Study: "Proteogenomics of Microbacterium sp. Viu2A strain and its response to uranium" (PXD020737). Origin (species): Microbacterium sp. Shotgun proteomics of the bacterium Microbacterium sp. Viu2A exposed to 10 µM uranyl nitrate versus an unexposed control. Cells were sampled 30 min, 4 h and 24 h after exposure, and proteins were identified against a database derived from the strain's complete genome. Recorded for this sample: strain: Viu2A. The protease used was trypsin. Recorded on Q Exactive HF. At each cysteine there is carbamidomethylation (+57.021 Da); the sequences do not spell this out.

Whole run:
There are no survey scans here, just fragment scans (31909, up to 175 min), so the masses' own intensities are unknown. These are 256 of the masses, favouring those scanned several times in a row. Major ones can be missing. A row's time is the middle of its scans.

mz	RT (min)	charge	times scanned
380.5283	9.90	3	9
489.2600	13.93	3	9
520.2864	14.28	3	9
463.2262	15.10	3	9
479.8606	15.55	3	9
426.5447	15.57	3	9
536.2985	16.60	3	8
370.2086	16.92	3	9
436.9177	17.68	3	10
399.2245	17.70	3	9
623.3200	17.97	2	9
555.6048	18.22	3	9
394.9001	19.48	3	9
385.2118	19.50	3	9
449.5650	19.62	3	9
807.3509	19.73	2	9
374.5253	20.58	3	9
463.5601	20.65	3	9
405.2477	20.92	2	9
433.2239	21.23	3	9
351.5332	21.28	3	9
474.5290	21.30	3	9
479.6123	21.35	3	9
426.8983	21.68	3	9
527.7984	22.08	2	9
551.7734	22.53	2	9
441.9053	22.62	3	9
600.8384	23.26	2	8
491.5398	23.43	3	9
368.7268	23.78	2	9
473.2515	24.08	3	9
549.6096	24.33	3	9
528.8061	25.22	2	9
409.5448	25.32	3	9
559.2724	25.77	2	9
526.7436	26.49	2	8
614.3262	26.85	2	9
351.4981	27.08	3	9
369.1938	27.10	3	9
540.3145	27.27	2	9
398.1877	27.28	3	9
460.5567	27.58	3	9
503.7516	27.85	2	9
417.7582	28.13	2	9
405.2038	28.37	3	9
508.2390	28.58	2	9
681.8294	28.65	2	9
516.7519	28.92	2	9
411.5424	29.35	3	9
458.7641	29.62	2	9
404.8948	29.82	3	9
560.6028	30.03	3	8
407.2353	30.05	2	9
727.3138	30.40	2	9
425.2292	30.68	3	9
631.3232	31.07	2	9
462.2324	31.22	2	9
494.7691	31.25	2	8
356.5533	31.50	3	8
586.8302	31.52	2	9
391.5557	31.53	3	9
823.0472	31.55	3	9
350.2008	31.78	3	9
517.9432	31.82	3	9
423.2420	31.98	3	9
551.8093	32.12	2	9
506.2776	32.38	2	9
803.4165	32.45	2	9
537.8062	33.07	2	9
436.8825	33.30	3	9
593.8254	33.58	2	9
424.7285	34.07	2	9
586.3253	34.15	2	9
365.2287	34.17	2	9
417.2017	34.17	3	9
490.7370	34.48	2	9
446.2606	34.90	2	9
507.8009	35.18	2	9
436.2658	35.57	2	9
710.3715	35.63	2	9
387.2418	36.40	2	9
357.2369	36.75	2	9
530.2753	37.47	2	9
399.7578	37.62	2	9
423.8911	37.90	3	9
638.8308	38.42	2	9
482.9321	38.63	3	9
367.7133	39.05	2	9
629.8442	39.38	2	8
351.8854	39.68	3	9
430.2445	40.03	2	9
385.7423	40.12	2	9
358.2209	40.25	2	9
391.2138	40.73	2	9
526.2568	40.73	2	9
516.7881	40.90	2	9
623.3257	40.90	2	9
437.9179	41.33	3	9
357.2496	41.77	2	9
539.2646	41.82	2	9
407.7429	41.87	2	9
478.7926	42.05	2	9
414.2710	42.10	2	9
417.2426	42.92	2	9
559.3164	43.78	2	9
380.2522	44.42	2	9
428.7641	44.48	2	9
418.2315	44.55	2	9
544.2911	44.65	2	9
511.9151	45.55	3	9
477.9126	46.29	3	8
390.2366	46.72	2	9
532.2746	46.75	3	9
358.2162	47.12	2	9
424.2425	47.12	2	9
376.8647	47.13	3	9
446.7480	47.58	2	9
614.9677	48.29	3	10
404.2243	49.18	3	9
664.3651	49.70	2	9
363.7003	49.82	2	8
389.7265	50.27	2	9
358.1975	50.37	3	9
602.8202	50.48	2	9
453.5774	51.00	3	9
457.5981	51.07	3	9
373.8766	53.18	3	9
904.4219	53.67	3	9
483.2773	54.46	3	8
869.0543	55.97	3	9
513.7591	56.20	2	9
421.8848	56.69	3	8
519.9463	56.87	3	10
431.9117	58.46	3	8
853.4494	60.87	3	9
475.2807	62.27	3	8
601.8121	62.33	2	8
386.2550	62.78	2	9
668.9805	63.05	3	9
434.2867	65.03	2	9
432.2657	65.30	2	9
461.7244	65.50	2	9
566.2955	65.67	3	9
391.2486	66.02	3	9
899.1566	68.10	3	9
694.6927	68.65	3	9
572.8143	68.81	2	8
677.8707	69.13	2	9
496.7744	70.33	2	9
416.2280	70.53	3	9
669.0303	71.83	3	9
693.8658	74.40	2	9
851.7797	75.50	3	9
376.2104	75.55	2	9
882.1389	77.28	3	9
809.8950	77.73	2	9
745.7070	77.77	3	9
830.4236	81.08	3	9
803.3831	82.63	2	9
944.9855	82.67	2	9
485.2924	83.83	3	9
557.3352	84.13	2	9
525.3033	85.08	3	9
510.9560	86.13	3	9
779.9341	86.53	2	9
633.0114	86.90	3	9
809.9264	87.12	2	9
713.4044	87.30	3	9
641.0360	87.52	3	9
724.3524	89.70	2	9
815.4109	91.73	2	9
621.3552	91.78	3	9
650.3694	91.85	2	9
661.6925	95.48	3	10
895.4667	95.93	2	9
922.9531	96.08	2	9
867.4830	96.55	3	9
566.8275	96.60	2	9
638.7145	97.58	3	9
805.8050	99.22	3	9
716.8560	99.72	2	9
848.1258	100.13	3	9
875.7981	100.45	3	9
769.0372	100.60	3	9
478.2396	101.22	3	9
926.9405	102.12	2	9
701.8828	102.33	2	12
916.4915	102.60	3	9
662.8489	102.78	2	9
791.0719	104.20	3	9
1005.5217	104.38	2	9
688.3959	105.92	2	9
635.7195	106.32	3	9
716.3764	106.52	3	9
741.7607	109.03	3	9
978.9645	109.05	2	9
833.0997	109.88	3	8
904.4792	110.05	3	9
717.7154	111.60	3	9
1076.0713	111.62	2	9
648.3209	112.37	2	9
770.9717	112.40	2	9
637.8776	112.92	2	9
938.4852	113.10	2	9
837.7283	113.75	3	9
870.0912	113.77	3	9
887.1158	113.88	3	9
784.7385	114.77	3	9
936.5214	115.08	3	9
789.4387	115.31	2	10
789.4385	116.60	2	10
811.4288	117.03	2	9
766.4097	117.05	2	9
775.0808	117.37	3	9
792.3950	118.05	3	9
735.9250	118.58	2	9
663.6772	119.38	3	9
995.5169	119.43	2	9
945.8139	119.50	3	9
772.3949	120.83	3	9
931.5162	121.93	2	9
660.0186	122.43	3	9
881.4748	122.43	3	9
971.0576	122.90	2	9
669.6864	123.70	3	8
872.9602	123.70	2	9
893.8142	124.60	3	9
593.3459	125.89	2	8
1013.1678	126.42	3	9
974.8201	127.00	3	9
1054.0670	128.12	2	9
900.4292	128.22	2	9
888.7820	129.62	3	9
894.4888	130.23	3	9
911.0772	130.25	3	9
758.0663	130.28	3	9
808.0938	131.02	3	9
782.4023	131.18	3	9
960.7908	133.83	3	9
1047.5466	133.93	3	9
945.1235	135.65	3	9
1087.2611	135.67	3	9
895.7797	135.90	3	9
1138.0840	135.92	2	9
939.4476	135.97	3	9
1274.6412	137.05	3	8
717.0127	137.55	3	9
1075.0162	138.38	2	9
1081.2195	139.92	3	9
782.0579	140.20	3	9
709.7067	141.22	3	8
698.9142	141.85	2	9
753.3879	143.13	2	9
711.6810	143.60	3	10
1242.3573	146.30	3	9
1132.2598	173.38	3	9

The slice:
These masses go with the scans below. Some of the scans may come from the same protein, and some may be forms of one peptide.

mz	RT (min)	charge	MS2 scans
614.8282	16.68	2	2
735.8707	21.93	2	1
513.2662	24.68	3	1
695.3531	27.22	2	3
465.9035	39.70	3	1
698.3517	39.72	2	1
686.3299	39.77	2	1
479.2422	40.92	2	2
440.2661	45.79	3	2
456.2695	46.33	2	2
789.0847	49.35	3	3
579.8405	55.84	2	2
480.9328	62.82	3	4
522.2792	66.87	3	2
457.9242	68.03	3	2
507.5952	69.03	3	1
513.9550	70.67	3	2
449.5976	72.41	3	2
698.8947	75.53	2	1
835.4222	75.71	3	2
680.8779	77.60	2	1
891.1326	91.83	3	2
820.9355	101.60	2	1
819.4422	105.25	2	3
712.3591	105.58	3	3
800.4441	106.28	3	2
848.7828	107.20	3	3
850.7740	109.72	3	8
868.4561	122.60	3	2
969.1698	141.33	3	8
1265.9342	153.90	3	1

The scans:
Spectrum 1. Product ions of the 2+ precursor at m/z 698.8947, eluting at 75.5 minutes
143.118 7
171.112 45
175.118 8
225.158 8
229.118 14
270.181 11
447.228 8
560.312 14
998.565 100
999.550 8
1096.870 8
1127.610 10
Peptide: VAVEPDLIISGQR
Probability correct: 0.99
Ion assignments: 998.565: y9, 171.112: b2, 229.118: int. VE, 560.312: y5, 270.181: b3, 1127.610: y10, 175.118: y1, 447.228: y4, 143.118: a2

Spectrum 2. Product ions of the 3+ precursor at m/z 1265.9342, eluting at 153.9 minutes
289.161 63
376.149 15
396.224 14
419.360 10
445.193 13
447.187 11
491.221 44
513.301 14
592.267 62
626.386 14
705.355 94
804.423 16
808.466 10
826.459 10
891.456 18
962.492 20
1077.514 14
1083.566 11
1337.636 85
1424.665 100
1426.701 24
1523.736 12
Peptide: ALVSAALAEAEGMITDLDVDGDDVSPYDASVLTSDNR
Probability correct: 0.90
Ion assignments: 1424.665: y13, 705.355: y6, 1337.636: y12, 289.161: y2, 592.267: y5, 491.221: y4, 962.492: y9, 891.456: y8, 804.423: y7, 376.149: int. PYD, 513.301: b6, 626.386: b7, 1077.514: y10, 445.193: int. TDLD, 1523.736: y14, 1083.566: b12, 447.187: int. PYDA, 826.459: b9, 808.466: b9-H2O

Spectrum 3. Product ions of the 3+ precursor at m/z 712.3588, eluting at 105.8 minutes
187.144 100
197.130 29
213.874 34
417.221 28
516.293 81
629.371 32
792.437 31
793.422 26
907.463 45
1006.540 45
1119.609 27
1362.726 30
Peptide: ITDEGDAADKLVDYLVQNR
Probability correct: 0.90
Ion assignments: 187.144: a2, 516.293: y4, 907.463: y7, 1006.540: y8, 629.371: y5, 792.437: y6, 1362.726: y11, 197.130: b2-H2O, 417.221: y3, 1119.609: y9

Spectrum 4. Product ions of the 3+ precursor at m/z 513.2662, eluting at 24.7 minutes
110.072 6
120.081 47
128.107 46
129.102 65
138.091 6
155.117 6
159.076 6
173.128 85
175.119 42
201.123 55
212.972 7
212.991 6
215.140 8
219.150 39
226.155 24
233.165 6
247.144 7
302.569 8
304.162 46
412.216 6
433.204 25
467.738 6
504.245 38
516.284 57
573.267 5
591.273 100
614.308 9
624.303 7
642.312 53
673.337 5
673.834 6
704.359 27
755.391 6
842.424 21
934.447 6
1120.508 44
Peptide: unidentified

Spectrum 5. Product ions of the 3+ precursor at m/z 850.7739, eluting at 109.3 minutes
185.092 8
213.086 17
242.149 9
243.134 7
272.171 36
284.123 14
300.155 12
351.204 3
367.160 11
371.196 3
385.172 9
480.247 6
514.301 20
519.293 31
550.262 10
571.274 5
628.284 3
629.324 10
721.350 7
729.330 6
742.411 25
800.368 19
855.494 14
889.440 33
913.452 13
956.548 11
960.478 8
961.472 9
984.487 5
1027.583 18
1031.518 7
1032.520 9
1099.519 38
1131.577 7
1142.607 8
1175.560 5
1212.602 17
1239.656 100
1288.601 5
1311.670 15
Peptide: FTQHNTAIADLVPDATIIDLEPR
Probability correct: 0.90
Ion assignments: 1239.656: y11, 1099.519: b10, 272.171: y2, 742.411: y6, 514.301: y4, 800.368: b7, 1027.583: y9, 213.086: int. PD, 1212.602: b11, 1311.670: b12, 855.494: y7, 284.123: int. PDA, 913.452: b8, 300.155: int. IAD, 956.548: y8, 629.324: y5, 550.262: b10 2+, 385.172: int. PDAT, 1142.607: y10, 185.092: int. PD-CO, 1131.577: b21-NH3 2+, 243.134: int. LE, 729.330: b6, 984.487: b9, 628.284: b5
Another precursor seems to contribute: GALEEAGALEYTTIVAAPASDPAGFK, 3+, precursor 850.43. Ions: 242.149: b3, 351.204: y3, 519.293: y5, 571.274: b6, 721.350: y7, 889.440: y9, 960.478: y10, 1031.518: y11

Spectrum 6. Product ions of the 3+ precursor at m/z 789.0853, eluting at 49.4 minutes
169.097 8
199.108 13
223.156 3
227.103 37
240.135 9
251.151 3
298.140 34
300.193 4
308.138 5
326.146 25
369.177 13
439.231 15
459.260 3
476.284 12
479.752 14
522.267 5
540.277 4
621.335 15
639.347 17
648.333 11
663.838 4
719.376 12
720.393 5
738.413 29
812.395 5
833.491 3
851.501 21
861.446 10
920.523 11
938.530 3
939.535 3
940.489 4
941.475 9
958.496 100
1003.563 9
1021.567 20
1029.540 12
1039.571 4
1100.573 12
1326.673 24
Peptide: TSHITVVLSTPEAAPAAAGDSNKK
Probability correct: 0.99
Ion assignments: 958.496: y10, 227.103: int. PE, 298.140: int. PEA, 738.413: b7, 326.146: b3, 1326.673: y14, 851.501: b8, 1021.567: b10-H2O, 639.347: b6, 621.335: b6-H2O, 439.231: b4, 479.752: y10 2+, 369.177: int. PEAA, 199.108: int. TP, 1029.540: y11, 476.284: y4, 719.376: y7, 1100.573: y12, 920.523: b9-H2O, 648.333: y6, 861.446: y9, 941.475: y10-NH3, 240.135: int. AAP, 169.097: int. AP, 308.138: b3-H2O, 522.267: b5-H2O, 540.277: b5, 940.489: y10-H2O, 663.838: y14 2+, 300.193: int. TVV, 1039.571: b10, 939.535: b9 13C, 251.151: int. HI, 938.530: b9, 833.491: b8-H2O, 459.260: y4-NH3, 223.156: int. HI-CO

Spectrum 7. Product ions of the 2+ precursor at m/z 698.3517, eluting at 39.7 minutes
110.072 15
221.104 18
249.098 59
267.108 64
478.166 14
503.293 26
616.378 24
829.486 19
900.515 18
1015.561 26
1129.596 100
Peptide: EHNDANVISIGAR
Probability correct: 0.99
Ion assignments: 1129.596: y11, 267.108: b2, 249.098: b2-H2O, 503.293: y5, 1015.561: y10, 616.378: y6, 829.486: y8, 900.515: y9, 110.072: H immonium, 478.166: b4-H2O

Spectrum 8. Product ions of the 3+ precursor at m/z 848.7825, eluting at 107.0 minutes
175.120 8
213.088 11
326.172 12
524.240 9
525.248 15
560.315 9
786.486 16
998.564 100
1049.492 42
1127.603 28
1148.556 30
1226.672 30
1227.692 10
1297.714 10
Compared with scan 1, this peptide measures about 1147.55 Da heavier. The peaks in common include that scan's y1, y5, y9 and y10.
Peptide: GLHSEPDLEAVVAVEPDLIISGQR
Probability correct: 0.90
Ion assignments: 998.564: y9, 1049.492: b10, 1148.556: b11, 1226.672: y11, 1127.603: y10, 786.486: y7, 525.248: b10 2+, 326.172: int. PDL, 213.088: int. PD, 1297.714: y12, 560.315: y5, 524.240: b5, 175.120: y1

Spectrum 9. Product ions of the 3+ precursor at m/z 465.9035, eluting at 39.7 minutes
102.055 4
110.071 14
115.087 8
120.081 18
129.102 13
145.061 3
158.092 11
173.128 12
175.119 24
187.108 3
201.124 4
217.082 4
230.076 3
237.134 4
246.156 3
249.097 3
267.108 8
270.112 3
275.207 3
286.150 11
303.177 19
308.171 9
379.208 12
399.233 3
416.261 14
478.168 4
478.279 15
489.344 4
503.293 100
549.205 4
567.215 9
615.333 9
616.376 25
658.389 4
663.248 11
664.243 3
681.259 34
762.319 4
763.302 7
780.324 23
Same neutral mass as scan 7, at another charge and at about the same time. Shared peaks include scan 7's b2, y5 and y6.
Peptide: EHNDANVISIGAR
Probability correct: 0.99
Ion assignments: 503.293: y5, 681.259: b6, 616.376: y6, 175.119: y1, 780.324: b7, 303.177: y3, 110.071: H immonium, 416.261: y4, 173.128: int. IS-CO, 286.150: y3-NH3, 158.092: y1-NH3, 663.248: b6-H2O, 567.215: b5, 267.108: b2, 763.302: b7-NH3, 102.055: a1, 478.168: b4-H2O, 201.124: int. IS, 549.205: b5-H2O, 762.319: b7-H2O, 399.233: y4-NH3, 246.156: y2, 230.076: int. ND, 249.097: b2-H2O

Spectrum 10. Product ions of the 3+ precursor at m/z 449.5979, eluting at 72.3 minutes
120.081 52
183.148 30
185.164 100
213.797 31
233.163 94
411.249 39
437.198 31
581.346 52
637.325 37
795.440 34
Peptide: LVEPIDVVAHVR
Probability correct: 0.90
Ion assignments: 185.164: a2, 581.346: y5, 411.249: y3, 795.440: y7

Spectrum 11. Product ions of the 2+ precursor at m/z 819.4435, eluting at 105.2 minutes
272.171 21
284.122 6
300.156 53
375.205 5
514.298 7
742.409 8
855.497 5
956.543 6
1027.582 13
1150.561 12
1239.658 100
Compared with scan 5, the neutral mass is about 912.43 Da lighter. Shared peaks include scan 5's y2, y4, y6, y7, y8, y9 and y11.
Peptide: ADLVPDATIIDLEPR
Probability correct: 0.99
Ion assignments: 1239.658: y11, 300.156: b3, 272.171: y2, 1027.582: y9, 742.409: y6, 514.298: y4, 956.543: y8, 284.122: int. PDA, 855.497: y7

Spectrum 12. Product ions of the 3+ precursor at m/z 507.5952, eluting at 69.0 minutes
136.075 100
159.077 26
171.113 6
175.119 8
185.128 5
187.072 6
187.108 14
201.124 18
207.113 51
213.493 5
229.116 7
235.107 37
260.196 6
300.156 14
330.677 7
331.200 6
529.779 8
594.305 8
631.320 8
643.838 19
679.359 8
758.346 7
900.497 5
Peptide: YAVEALVDEARER
Probability correct: 0.99
Ion assignments: 136.075: Y immonium, 207.113: a2, 235.107: b2, 643.838: y11 2+, 201.124: int. VE-CO, 300.156: int. AVE, 175.119: y1, 594.305: y10 2+, 679.359: y12 2+, 529.779: y9 2+, 758.346: y6-NH3, 229.116: int. VE, 330.677: y5 2+, 171.113: int. AV, 185.128: int. AL

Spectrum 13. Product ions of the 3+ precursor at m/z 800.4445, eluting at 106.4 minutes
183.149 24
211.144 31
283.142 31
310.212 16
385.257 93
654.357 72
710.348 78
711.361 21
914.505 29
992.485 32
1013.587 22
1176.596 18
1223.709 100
Peptide: STHIAAEPGQIAPIVLFPGDPLR
Probability correct: 0.90
Ion assignments: 1223.709: y11, 385.257: y3, 710.348: b7, 654.357: y6, 992.485: b10, 211.144: int. PI, 283.142: int. PGQ, 914.505: y8, 183.149: int. PI-CO, 1013.587: y9, 1176.596: b12, 310.212: int. PIV

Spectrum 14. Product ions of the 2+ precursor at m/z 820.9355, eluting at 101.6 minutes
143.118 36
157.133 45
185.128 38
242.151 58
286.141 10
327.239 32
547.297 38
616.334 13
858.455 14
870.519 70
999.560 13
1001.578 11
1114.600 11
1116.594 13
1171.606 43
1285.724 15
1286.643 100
Peptide: ALGIDGDEPIIGFAPR
Probability correct: 0.99
Ion assignments: 1286.643: y12, 870.519: y8, 242.151: b3, 157.133: a2, 1171.606: y11, 547.297: y5, 185.128: b2, 999.560: y9, 1114.600: y10, 286.141: int. GID

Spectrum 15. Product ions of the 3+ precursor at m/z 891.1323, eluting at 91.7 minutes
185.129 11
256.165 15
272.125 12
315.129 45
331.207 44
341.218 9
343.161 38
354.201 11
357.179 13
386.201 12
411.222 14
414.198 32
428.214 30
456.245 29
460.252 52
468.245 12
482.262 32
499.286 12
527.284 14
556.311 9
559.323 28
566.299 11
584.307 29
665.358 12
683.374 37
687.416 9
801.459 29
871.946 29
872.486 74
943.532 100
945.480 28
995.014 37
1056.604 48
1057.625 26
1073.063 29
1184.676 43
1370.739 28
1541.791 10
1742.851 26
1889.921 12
Peptide: AGVDALGVVFGGSGNGEQIAANKVEGVR
Probability correct: 0.99
Ion assignments: 943.532: y9, 872.486: y8, 460.252: y4, 1056.604: y10, 315.129: int. GEQ, 331.207: y3, 1184.676: y11, 343.161: b4, 683.374: b8, 995.014: y20 2+, 414.198: b5, 428.214: int. GEQI, 871.946: y18 2+, 584.307: b7, 801.459: y7, 1073.063: y22 2+, 945.480: y19 2+, 559.323: y5, 1370.739: y13, 256.165: int. GVV, 527.284: b6, 357.179: int. DALG, 386.201: a5, 665.358: b8-H2O, 272.125: int. GVD, 1889.921: y19, 499.286: a6, 566.299: b7-H2O, 185.129: int. AL, 1541.791: y15, 341.218: int. ALGV, 687.416: y6, 556.311: a7

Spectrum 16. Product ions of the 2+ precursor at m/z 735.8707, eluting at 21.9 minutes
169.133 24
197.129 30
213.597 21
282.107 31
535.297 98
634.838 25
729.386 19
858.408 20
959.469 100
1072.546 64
Peptide: DSPVLTEGHPGPHK
Probability correct: 0.90
Ion assignments: 959.469: y9, 535.297: y5, 1072.546: y10, 282.107: b3-H2O, 197.129: int. PV, 634.838: y12 2+, 169.133: int. PV-CO, 858.408: y8, 729.386: y7

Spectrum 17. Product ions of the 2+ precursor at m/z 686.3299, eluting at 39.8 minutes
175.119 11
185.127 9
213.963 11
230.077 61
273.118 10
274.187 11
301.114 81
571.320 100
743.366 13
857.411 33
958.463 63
Peptide: NDALTNGDPAEVR
Probability correct: 0.99
Ion assignments: 571.320: y5, 301.114: b3, 958.463: y9, 230.077: b2, 857.411: y8, 743.366: y7, 175.119: y1, 274.187: y2, 273.118: a3, 185.127: int. AL

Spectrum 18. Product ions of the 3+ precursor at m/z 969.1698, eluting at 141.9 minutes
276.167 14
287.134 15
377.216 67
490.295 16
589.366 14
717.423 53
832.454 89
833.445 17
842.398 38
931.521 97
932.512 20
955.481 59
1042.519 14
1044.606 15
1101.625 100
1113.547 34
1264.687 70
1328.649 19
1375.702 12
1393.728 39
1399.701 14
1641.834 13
Peptide: DIDRDNILSASQALEYGIVDQVLTTR
Probability correct: 0.99
Ion assignments: 1101.625: y10, 931.521: y8, 832.454: y7, 1264.687: y11, 377.216: y3, 955.481: b8, 717.423: y6, 1393.728: y12, 842.398: b7, 1113.547: b10, 932.512: y17 2+, 1328.649: b12, 490.295: y4, 287.134: int. ASQ, 1044.606: y9, 589.366: y5, 1042.519: b9, 1399.701: b13, 276.167: y2, 1641.834: b15, 1375.702: y12-H2O

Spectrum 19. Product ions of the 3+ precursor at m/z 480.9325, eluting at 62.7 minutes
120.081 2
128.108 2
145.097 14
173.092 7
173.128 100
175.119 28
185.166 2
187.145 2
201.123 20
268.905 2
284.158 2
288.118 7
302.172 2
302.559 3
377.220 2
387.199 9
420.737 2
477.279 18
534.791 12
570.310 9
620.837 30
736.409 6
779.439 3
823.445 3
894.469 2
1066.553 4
Peptide: SLTADLSPLRPDR
Probability correct: 0.99
Ion assignments: 173.128: a2, 620.837: y11 2+, 175.119: y1, 201.123: b2, 477.279: y8 2+, 145.097: int. TA-CO, 534.791: y9 2+, 387.199: y3, 570.310: y10 2+, 288.118: int. TAD, 173.092: int. TA, 736.409: y6-NH3, 823.445: y7-NH3, 284.158: b3-H2O, 377.220: y6 2+, 420.737: y7 2+, 302.172: b3

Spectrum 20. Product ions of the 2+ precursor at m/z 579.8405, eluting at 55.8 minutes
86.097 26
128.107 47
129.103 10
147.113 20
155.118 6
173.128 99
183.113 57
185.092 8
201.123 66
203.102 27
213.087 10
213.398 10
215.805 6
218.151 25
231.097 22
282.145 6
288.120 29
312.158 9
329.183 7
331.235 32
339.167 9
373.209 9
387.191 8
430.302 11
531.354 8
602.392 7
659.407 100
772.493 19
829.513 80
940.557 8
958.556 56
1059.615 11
Peptide: VTEGLGATVLAK
Probability correct: 0.99
Ion assignments: 659.407: y7, 173.128: a2, 829.513: y9, 201.123: b2, 183.113: b2-H2O, 958.556: y10, 331.235: y3, 288.120: int. TEG, 203.102: int. TE-CO, 86.097: L/I immonium, 218.151: y2, 231.097: int. TE, 147.113: y1, 772.493: y8, 430.302: y4, 1059.615: y11, 213.087: int. TE-H2O, 129.103: y1-H2O, 312.158: b3-H2O, 531.354: y5, 940.557: y10-H2O, 387.191: b4, 329.183: int. GATV, 602.392: y6

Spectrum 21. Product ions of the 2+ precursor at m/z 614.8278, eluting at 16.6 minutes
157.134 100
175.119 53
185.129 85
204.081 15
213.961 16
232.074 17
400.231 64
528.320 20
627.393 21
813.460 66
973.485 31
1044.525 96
Peptide: AIACGEVKPQR
Probability correct: 0.99
Ion assignments: 157.134: a2, 1044.525: y9, 185.129: b2, 813.460: y7, 400.231: y3, 175.119: y1, 973.485: y8, 627.393: y5, 528.320: y4, 232.074: int. AC, 204.081: int. AC-CO

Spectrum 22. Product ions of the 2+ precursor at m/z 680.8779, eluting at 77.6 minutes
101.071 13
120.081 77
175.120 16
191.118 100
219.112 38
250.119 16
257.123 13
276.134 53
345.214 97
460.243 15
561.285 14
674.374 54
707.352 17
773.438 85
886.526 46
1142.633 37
Peptide: AFGAQIVLTDPTK
Probability correct: 0.99
Ion assignments: 191.118: a2, 345.214: y3, 773.438: y7, 120.081: F immonium, 674.374: y6, 276.134: b3, 886.526: y8, 219.112: b2, 1142.633: y11, 460.243: y4, 561.285: y5, 257.123: int. GAQ, 101.071: Q immonium

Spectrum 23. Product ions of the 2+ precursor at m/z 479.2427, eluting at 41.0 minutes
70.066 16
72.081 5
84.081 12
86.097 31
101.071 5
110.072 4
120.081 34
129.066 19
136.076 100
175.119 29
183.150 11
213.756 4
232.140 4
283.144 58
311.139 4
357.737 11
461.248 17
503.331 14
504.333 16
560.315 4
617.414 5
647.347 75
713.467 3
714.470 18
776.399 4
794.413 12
Peptide: YFSVTNAR
Probability correct: 0.99
Ion assignments: 136.076: Y immonium, 647.347: y6, 283.144: a2, 120.081: F immonium, 175.119: y1, 461.248: y4, 794.413: y7, 72.081: V immonium, 560.315: y5, 776.399: y7-H2O, 311.139: b2

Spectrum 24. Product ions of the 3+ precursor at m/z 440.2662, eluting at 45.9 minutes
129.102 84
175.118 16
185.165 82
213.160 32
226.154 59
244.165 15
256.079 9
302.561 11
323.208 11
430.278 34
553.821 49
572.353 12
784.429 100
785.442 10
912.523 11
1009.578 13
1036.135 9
Peptide: IVPPKPDAAAALR
Probability correct: 0.99
Ion assignments: 784.429: y8, 185.165: a2, 226.154: int. PK, 553.821: y11 2+, 430.278: y4, 213.160: b2, 175.118: y1, 1009.578: y10, 572.353: y6, 912.523: y9, 323.208: int. PPK

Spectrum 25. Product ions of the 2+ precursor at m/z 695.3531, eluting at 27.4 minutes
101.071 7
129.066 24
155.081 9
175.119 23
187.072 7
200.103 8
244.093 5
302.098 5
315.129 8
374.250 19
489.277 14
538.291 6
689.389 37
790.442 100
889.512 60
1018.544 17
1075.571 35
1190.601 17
Peptide: GAADGEVTSIDAKR
Probability correct: 0.99
Ion assignments: 790.442: y7, 889.512: y8, 689.389: y6, 1075.571: y10, 129.066: b2, 175.119: y1, 374.250: y3, 1190.601: y11, 1018.544: y9, 489.277: y4, 200.103: b3, 315.129: b4, 187.072: int. AD, 101.071: a2, 538.291: y10 2+, 302.098: int. DGE, 244.093: int. ADG

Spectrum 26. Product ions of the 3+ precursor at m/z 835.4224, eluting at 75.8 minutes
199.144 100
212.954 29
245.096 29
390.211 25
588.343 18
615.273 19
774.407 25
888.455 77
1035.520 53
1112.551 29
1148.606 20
Peptide: VVIGEGEKDNAPM[Oxidation]LFNGEVVGTGR
Probability correct: 0.90
Ion assignments: 199.144: b2, 888.455: y9, 1035.520: y10, 245.096: int. PM[Oxidation], 1112.551: b11, 774.407: y8, 390.211: y4, 1148.606: y11, 588.343: y6

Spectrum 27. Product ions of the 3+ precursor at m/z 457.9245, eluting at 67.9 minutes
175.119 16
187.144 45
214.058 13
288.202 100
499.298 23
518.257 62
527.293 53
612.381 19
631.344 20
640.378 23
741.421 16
Peptide: RLEGALTIDDLR
Probability correct: 0.99
Ion assignments: 288.202: y2, 518.257: y4, 527.293: b5, 640.378: b6, 499.298: a5, 631.344: y5, 612.381: a6, 175.119: y1, 741.421: b7

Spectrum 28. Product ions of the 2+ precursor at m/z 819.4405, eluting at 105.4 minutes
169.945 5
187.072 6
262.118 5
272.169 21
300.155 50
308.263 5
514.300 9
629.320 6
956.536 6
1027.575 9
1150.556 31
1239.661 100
The same precursor as scan 11 and at about the same time. The peaks in common include that scan's b3, y2, y4, y8, y9 and y11.
Peptide: ADLVPDATIIDLEPR
Probability correct: 0.99
Ion assignments: 1239.661: y11, 300.155: b3, 272.169: y2, 514.300: y4, 1027.575: y9, 629.320: y5, 956.536: y8, 187.072: b2

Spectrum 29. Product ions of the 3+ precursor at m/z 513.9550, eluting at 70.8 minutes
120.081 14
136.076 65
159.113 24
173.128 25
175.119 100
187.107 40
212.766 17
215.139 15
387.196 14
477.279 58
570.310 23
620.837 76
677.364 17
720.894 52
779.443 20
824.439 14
Relative to scan 19, the neutral mass is about 99.07 Da heavier. The peaks in common include that scan's y1, y3, y8 2+, y10 2+ and y11 2+.
Peptide: VSLTADLSPLRPDR
Probability correct: 0.99
Ion assignments: 175.119: y1, 620.837: y11 2+, 477.279: y8 2+, 720.894: y13 2+, 187.107: b2, 159.113: a2, 570.310: y10 2+, 215.139: int. LT, 387.196: y3

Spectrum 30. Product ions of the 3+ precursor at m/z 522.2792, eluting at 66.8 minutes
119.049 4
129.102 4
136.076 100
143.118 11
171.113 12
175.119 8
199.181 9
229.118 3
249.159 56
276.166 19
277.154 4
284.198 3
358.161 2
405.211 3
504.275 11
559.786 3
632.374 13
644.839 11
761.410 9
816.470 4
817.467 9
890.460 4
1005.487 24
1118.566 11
Peptide: YLGLLDEEKVETR
Probability correct: 0.99
Ion assignments: 136.076: Y immonium, 249.159: a2, 1005.487: y8, 276.166: y2, 632.374: y5, 171.113: int. LG, 504.275: y4, 644.839: y11 2+, 1118.566: y9, 143.118: int. LG-CO, 761.410: y6, 175.119: y1, 890.460: y7, 277.154: b2, 559.786: y9 2+, 229.118: int. LD, 405.211: y3, 284.198: int. LGL, 358.161: int. LDE

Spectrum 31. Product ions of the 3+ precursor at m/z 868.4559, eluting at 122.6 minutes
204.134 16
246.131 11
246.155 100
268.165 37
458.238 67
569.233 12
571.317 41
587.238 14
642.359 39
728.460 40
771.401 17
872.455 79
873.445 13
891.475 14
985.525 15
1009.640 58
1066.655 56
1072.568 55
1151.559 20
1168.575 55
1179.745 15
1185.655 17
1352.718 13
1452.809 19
Peptide: GADAGSQPVSAPLPAVISITEALPDAR
Probability correct: 0.90
Ion assignments: 246.155: y2, 872.455: y8, 458.238: y4, 1072.568: y10, 571.317: y5, 642.359: y6, 268.165: int. PAV, 1151.559: b13, 1452.809: y14, 771.401: y7, 1185.655: y11, 985.525: y9, 587.238: b7, 569.233: b7-H2O

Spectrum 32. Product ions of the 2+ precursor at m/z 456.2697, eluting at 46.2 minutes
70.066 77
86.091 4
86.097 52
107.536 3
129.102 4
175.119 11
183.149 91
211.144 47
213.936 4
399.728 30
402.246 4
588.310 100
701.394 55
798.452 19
Peptide: LPIGENIR
Probability correct: 0.99
Ion assignments: 588.310: y5, 183.149: a2, 70.066: P immonium, 701.394: y6, 86.097: L/I immonium, 211.144: b2, 399.728: y7 2+, 798.452: y7, 175.119: y1, 402.246: y3

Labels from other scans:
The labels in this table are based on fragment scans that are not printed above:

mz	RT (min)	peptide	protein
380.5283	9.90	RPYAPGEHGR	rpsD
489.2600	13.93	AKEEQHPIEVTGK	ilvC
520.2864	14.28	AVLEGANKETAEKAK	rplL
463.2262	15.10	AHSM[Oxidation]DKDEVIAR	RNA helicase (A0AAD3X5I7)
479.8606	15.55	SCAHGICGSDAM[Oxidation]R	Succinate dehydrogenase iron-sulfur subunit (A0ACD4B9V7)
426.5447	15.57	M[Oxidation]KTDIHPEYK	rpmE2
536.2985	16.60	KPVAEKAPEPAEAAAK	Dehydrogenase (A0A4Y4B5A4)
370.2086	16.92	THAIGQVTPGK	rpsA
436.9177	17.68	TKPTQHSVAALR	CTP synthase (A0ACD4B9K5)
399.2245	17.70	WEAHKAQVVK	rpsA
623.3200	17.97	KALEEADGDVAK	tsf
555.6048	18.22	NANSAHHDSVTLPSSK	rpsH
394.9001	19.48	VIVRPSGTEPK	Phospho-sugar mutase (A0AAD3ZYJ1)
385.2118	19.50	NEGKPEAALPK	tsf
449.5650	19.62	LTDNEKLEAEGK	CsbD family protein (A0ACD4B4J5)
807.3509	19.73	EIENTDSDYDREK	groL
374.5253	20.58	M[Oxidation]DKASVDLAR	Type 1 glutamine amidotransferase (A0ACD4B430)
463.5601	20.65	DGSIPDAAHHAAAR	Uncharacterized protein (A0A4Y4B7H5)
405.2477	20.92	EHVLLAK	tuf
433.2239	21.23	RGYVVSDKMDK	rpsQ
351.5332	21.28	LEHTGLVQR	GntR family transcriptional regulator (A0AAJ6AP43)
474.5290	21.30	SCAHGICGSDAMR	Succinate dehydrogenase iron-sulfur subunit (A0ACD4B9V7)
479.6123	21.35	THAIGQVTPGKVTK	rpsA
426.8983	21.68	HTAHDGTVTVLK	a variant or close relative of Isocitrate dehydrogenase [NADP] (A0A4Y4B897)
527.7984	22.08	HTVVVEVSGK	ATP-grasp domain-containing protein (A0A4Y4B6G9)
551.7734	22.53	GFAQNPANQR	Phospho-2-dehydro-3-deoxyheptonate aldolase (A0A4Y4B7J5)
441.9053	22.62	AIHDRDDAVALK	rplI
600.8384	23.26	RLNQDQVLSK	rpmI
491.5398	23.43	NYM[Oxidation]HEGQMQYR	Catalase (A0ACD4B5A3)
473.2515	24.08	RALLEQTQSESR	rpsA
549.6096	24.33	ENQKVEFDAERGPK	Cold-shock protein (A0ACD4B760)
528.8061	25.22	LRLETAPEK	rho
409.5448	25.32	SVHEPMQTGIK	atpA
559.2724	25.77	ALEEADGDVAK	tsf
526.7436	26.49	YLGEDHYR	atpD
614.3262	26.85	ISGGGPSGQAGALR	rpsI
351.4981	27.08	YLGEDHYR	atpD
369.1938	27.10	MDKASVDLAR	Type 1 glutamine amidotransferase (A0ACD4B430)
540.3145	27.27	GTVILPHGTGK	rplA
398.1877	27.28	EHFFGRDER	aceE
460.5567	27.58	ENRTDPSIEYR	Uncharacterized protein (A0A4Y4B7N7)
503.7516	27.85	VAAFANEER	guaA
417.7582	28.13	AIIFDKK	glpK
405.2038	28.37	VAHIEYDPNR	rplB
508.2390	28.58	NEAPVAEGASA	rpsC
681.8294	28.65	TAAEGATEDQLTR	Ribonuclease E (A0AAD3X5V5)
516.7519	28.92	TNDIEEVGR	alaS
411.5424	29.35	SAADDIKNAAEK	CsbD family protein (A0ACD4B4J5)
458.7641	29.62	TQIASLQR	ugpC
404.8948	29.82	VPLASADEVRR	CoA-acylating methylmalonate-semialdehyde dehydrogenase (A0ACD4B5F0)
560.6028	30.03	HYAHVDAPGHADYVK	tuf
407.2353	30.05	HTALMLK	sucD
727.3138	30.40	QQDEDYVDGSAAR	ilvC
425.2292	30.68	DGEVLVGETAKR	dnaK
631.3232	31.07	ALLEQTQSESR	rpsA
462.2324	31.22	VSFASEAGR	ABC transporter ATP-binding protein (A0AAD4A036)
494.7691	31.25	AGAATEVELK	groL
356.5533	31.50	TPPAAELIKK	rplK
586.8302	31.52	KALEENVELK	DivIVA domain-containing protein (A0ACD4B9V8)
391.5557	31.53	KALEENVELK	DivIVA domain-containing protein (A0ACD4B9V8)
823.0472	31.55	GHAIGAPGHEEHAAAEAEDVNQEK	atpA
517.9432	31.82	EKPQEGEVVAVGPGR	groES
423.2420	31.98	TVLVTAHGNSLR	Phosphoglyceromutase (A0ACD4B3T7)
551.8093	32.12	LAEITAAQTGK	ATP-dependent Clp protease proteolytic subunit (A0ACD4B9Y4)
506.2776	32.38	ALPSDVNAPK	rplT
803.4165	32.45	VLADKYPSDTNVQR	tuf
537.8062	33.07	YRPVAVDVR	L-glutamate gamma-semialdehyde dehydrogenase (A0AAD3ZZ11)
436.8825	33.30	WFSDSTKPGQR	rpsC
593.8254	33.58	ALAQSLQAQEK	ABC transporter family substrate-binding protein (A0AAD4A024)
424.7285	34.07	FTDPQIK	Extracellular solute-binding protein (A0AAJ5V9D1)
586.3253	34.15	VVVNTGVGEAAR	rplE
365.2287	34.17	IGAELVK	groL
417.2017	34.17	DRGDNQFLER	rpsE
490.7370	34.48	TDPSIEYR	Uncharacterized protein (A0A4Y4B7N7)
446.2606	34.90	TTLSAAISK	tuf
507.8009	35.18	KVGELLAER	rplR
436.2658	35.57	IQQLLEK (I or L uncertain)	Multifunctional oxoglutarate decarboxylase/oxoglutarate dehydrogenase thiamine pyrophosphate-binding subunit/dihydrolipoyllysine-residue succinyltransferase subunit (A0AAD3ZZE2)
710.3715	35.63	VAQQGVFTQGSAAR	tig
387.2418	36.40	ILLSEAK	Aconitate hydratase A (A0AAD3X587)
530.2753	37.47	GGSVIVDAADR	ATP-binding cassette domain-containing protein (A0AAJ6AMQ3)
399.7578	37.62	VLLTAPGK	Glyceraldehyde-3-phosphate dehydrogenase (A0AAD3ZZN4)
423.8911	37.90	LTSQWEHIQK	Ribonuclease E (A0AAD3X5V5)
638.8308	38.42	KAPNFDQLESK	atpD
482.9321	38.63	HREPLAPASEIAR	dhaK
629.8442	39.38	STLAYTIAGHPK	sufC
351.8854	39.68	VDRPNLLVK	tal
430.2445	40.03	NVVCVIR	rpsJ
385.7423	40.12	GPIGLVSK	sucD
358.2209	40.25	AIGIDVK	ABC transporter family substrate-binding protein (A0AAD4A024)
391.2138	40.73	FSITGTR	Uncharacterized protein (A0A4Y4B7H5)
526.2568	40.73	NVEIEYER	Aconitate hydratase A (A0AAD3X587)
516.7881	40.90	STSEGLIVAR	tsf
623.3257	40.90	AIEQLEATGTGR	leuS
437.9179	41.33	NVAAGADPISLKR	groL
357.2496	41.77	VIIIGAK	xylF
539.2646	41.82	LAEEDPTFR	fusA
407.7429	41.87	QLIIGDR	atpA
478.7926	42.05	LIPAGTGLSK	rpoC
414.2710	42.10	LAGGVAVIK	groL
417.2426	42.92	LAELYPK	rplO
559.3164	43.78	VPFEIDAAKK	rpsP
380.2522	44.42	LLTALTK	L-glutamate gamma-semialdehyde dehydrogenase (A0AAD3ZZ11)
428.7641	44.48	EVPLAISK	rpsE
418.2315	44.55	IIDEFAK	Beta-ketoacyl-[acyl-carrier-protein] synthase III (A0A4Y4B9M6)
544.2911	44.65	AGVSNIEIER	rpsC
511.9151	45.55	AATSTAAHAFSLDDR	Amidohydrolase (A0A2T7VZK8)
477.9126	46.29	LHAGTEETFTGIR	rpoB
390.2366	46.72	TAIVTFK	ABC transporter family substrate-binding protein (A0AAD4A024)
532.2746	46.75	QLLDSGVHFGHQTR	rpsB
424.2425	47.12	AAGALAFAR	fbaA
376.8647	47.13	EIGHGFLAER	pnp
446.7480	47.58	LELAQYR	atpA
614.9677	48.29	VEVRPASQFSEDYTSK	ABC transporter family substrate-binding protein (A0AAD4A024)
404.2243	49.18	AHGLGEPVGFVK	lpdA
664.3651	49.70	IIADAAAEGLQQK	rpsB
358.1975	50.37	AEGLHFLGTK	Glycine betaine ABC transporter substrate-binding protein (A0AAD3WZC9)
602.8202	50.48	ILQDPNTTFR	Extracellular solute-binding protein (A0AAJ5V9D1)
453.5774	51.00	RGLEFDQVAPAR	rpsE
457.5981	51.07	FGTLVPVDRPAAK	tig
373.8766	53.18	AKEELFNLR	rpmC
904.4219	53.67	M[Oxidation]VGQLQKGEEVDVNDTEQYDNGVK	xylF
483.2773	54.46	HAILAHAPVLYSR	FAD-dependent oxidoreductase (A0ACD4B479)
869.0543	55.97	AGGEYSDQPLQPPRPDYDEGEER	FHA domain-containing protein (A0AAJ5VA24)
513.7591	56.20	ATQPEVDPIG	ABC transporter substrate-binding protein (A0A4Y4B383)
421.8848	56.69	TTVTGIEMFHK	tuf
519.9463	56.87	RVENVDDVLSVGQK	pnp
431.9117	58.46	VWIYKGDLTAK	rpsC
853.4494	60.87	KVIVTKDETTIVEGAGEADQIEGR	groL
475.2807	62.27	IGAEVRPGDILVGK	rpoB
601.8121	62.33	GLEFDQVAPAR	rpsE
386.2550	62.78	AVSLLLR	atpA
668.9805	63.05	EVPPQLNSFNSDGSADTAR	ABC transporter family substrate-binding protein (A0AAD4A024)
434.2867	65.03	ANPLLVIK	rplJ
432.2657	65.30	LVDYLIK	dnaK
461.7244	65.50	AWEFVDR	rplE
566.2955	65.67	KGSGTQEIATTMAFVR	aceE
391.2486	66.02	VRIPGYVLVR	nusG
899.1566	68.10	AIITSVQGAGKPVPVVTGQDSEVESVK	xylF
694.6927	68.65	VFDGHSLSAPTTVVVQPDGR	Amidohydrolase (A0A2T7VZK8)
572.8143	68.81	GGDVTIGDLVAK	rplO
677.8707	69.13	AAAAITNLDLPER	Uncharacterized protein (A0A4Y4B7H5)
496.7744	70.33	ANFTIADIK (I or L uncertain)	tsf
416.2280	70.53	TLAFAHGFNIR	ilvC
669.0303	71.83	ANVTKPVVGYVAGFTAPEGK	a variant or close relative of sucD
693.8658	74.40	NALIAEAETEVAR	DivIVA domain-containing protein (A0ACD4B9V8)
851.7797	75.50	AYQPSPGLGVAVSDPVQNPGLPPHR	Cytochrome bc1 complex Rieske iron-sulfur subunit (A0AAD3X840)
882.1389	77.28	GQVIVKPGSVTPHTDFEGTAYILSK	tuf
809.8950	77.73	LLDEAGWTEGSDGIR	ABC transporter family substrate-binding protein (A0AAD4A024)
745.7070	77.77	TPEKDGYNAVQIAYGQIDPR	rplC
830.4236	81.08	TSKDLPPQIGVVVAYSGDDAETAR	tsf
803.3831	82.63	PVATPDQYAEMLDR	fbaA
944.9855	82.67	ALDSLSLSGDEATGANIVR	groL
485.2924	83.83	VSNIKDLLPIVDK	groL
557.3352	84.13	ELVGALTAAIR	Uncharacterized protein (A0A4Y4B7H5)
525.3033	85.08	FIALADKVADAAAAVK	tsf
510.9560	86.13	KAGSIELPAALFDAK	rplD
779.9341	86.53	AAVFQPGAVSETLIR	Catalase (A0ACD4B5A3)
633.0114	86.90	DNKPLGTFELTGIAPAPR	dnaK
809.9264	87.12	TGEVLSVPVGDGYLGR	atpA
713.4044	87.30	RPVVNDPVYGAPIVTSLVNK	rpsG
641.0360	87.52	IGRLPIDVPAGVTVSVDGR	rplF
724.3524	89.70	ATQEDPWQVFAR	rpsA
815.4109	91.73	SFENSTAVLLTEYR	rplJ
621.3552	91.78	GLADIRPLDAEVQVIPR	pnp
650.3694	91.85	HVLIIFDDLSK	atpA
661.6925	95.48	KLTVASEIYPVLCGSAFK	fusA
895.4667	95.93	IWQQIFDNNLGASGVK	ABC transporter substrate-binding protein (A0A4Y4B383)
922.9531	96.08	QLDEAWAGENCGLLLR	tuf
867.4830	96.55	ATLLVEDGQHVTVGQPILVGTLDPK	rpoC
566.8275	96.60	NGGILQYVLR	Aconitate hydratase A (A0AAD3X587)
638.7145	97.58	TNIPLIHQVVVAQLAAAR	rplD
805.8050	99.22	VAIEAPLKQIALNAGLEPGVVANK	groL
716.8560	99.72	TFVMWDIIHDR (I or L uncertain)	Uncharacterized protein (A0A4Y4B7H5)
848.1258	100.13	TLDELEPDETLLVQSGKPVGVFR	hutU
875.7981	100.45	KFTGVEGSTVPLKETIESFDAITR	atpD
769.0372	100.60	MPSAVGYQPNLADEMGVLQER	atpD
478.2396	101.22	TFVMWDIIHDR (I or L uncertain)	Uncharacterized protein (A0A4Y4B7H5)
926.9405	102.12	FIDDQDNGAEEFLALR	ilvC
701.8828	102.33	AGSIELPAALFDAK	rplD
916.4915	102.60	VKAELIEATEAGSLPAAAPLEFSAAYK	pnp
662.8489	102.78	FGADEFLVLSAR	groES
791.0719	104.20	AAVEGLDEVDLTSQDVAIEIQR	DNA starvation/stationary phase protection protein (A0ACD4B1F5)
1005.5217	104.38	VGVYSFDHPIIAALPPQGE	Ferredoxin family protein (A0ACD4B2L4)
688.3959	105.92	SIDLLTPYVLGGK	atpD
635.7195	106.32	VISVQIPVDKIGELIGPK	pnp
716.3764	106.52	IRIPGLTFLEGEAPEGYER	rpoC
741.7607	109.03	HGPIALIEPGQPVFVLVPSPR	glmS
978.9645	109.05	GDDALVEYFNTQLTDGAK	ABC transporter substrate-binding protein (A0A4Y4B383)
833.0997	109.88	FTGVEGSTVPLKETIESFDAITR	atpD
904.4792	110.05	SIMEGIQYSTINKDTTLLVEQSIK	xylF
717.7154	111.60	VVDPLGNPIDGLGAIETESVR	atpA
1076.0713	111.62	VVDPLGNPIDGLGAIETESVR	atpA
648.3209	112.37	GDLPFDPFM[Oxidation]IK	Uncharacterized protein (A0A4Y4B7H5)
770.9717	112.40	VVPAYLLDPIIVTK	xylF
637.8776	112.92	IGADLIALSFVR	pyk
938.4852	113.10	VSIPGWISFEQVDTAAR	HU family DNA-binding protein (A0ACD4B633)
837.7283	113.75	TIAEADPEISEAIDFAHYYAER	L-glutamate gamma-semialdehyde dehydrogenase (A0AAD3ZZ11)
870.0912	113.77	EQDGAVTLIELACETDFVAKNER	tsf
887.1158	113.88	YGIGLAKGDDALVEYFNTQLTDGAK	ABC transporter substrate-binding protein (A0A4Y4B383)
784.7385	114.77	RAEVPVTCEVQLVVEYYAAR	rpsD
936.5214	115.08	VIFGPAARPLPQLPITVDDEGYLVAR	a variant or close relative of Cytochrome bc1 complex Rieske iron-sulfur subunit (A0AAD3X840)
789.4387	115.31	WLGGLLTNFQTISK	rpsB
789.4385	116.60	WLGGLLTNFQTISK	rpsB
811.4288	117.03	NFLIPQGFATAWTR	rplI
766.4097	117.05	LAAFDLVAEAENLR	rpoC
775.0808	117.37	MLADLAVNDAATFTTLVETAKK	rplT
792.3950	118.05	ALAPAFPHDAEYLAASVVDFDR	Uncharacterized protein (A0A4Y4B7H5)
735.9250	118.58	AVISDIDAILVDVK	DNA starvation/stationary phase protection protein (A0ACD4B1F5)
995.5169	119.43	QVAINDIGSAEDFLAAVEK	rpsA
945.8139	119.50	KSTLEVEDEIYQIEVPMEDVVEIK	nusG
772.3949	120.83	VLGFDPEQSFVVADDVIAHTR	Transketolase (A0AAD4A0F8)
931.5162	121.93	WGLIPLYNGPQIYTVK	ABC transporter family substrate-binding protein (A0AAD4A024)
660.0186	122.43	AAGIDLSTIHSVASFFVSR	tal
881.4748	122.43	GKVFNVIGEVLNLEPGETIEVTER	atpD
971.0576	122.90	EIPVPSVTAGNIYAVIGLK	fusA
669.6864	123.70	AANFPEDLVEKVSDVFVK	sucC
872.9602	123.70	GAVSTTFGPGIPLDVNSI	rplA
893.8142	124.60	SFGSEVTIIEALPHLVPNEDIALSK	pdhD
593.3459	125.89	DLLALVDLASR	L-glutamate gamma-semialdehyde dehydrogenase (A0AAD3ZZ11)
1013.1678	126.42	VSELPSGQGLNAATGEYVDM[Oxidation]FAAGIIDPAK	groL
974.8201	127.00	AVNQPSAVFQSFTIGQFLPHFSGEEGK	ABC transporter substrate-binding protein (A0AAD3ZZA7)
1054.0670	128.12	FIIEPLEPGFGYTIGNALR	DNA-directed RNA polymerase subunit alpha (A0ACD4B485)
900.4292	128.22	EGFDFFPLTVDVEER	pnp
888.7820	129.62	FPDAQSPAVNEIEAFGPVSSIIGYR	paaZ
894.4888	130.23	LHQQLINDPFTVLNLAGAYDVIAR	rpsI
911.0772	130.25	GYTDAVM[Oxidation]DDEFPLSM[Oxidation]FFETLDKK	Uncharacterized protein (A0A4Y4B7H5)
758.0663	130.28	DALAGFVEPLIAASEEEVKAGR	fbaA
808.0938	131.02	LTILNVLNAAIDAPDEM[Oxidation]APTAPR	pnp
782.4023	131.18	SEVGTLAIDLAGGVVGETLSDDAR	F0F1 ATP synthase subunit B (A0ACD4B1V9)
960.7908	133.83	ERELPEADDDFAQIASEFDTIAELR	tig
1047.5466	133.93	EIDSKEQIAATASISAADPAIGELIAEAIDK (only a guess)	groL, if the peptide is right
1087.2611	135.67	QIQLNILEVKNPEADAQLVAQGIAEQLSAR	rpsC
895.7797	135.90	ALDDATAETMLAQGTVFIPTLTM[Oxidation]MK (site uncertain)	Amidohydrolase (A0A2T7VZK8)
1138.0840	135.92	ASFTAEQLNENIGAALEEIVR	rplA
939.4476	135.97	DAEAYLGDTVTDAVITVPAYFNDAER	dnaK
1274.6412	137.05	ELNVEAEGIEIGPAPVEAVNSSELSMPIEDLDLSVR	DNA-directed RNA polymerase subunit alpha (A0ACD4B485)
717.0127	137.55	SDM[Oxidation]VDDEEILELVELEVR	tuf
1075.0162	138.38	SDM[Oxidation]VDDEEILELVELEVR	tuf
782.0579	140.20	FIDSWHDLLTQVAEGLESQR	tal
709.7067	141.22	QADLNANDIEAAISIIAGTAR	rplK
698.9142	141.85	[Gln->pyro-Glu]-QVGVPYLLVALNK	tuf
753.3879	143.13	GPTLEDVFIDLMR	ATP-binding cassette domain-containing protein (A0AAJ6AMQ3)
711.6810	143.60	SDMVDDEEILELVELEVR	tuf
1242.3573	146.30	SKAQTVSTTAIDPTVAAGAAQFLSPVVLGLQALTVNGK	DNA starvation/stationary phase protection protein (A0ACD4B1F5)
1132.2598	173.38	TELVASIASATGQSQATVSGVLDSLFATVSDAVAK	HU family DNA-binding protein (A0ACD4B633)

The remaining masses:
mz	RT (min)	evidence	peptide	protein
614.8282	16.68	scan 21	AIACGEVKPQR	Type I restriction enzyme HsdR N-terminal domain-containing protein (A0AAJ5VBS8)
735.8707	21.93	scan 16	DSPVLTEGHPGPHK	cysK
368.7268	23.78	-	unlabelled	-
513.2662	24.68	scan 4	unlabelled	-
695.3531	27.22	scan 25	GAADGEVTSIDAKR	PepSY domain-containing protein (A0AAJ6AN71)
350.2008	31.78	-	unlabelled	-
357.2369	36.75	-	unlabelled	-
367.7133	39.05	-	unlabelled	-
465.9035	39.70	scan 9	EHNDANVISIGAR	Ribose-5-phosphate isomerase (A0ACD4B1J0)
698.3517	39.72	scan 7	EHNDANVISIGAR	Ribose-5-phosphate isomerase (A0ACD4B1J0)
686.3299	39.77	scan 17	NDALTNGDPAEVR	Glycosyl/glycerophosphate transferase (A0A4Y4B5B2)
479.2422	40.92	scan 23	YFSVTNAR	Type I restriction enzyme HsdR N-terminal domain-containing protein (A0AAJ5VBS8)
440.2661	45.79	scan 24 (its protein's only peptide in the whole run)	IVPPKPDAAAALR	Beta-propeller fold lactonase family protein (A0AAJ6AQZ8) (rests on one peptide)
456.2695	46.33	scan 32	LPIGENIR	glpX
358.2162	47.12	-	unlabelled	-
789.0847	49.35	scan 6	TSHITVVLSTPEAAPAAAGDSNKK	rplV
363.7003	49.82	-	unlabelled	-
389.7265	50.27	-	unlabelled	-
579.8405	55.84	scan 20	VTEGLGATVLAK	cysK
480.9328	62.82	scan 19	SLTADLSPLRPDR	glpX
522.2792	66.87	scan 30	YLGLLDEEKVETR	Type I restriction enzyme HsdR N-terminal domain-containing protein (A0AAJ5VBS8)
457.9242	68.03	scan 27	RLEGALTIDDLR	Alpha-hydroxy-acid oxidizing protein (A0ACD4B3F7)
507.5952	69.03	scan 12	YAVEALVDEARER	N-acetyltransferase (A0A4Y4B3V7)
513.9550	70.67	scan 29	VSLTADLSPLRPDR	glpX
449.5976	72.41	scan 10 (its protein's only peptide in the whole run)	LVEPIDVVAHVR	lipB (rests on one peptide)
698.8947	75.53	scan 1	VAVEPDLIISGQR	ABC transporter substrate-binding protein (A0AAD3X151)
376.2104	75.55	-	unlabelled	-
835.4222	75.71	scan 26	VVIGEGEKDNAPM[Oxidation]LFNGEVVGTGR	glpX
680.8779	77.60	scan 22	AFGAQIVLTDPTK	cysK
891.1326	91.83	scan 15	AGVDALGVVFGGSGNGEQIAANKVEGVR	Ribose-5-phosphate isomerase (A0ACD4B1J0)
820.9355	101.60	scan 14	ALGIDGDEPIIGFAPR	WYL domain-containing protein (A0AAD3X508)
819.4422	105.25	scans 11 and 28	ADLVPDATIIDLEPR	ABC transporter substrate-binding protein (A0AAD3X151)
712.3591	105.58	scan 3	ITDEGDAADKLVDYLVQNR	fixA
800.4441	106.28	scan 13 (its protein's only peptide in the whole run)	STHIAAEPGQIAPIVLFPGDPLR	deoD (rests on one peptide)
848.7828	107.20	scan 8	GLHSEPDLEAVVAVEPDLIISGQR	ABC transporter substrate-binding protein (A0AAD3X151)
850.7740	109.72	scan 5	FTQHNTAIADLVPDATIIDLEPR	ABC transporter substrate-binding protein (A0AAD3X151)
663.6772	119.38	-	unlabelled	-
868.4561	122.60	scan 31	GADAGSQPVSAPLPAVISITEALPDAR	fixA
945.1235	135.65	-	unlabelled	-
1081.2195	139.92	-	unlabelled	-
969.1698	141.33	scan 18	DIDRDNILSASQALEYGIVDQVLTTR	ATP-dependent Clp protease proteolytic subunit (A0ACD4BAA0)
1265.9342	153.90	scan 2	ALVSAALAEAEGMITDLDVDGDDVSPYDASVLTSDNR	PepSY domain-containing protein (A0AAJ6AN71)

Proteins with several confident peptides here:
- Scans 1, 5, 8, 11 and 28: 4 peptides of ABC transporter substrate-binding protein (F6W70_13110, A0AAD3X151, Microbacterium maritypicum). These scans cover residues 101-147 of its 331 residues.
- Scans 2 and 25: 2 peptides of PepSY domain-containing protein (PWF71_17220, A0AAJ6AN71, Microbacterium maritypicum). These scans cover residues 168-181 and 233-269 of its 287 residues.
- Scans 3 and 31: 2 peptides of Electron transfer flavoprotein subunit beta (fixA, A0A4Y4BAF0, Microbacterium maritypicum). These scans cover residues 160-186 and 238-256 of its 258 residues.
- Scans 7, 9 and 15: 2 peptides of Ribose-5-phosphate isomerase (NMQ05_09360, A0ACD4B1J0, Microbacterium maritypicum). These scans cover residues 60-87 and 102-114 of its 161 residues.
- Scans 16, 20 and 22: 3 peptides of Cysteine synthase A (cysK, A0ACD4B229, Microbacterium maritypicum). These scans cover residues 23-34, 109-121 and 207-220 of its 312 residues.
- Scans 19, 26, 29 and 32: 4 peptides of Class II fructose-bisphosphatase (glpX, A0ACD4B3B9, Microbacterium maritypicum). These scans cover residues 2-15, 65-88 and 150-157 of its 328 residues.
- Scans 21, 23 and 30: 3 peptides of Type I restriction enzyme HsdR N-terminal domain-containing protein (PWF71_01115, A0AAJ5VBS8, Microbacterium maritypicum). These scans cover residues 100-107, 281-291 and 324-336 of its 361 residues.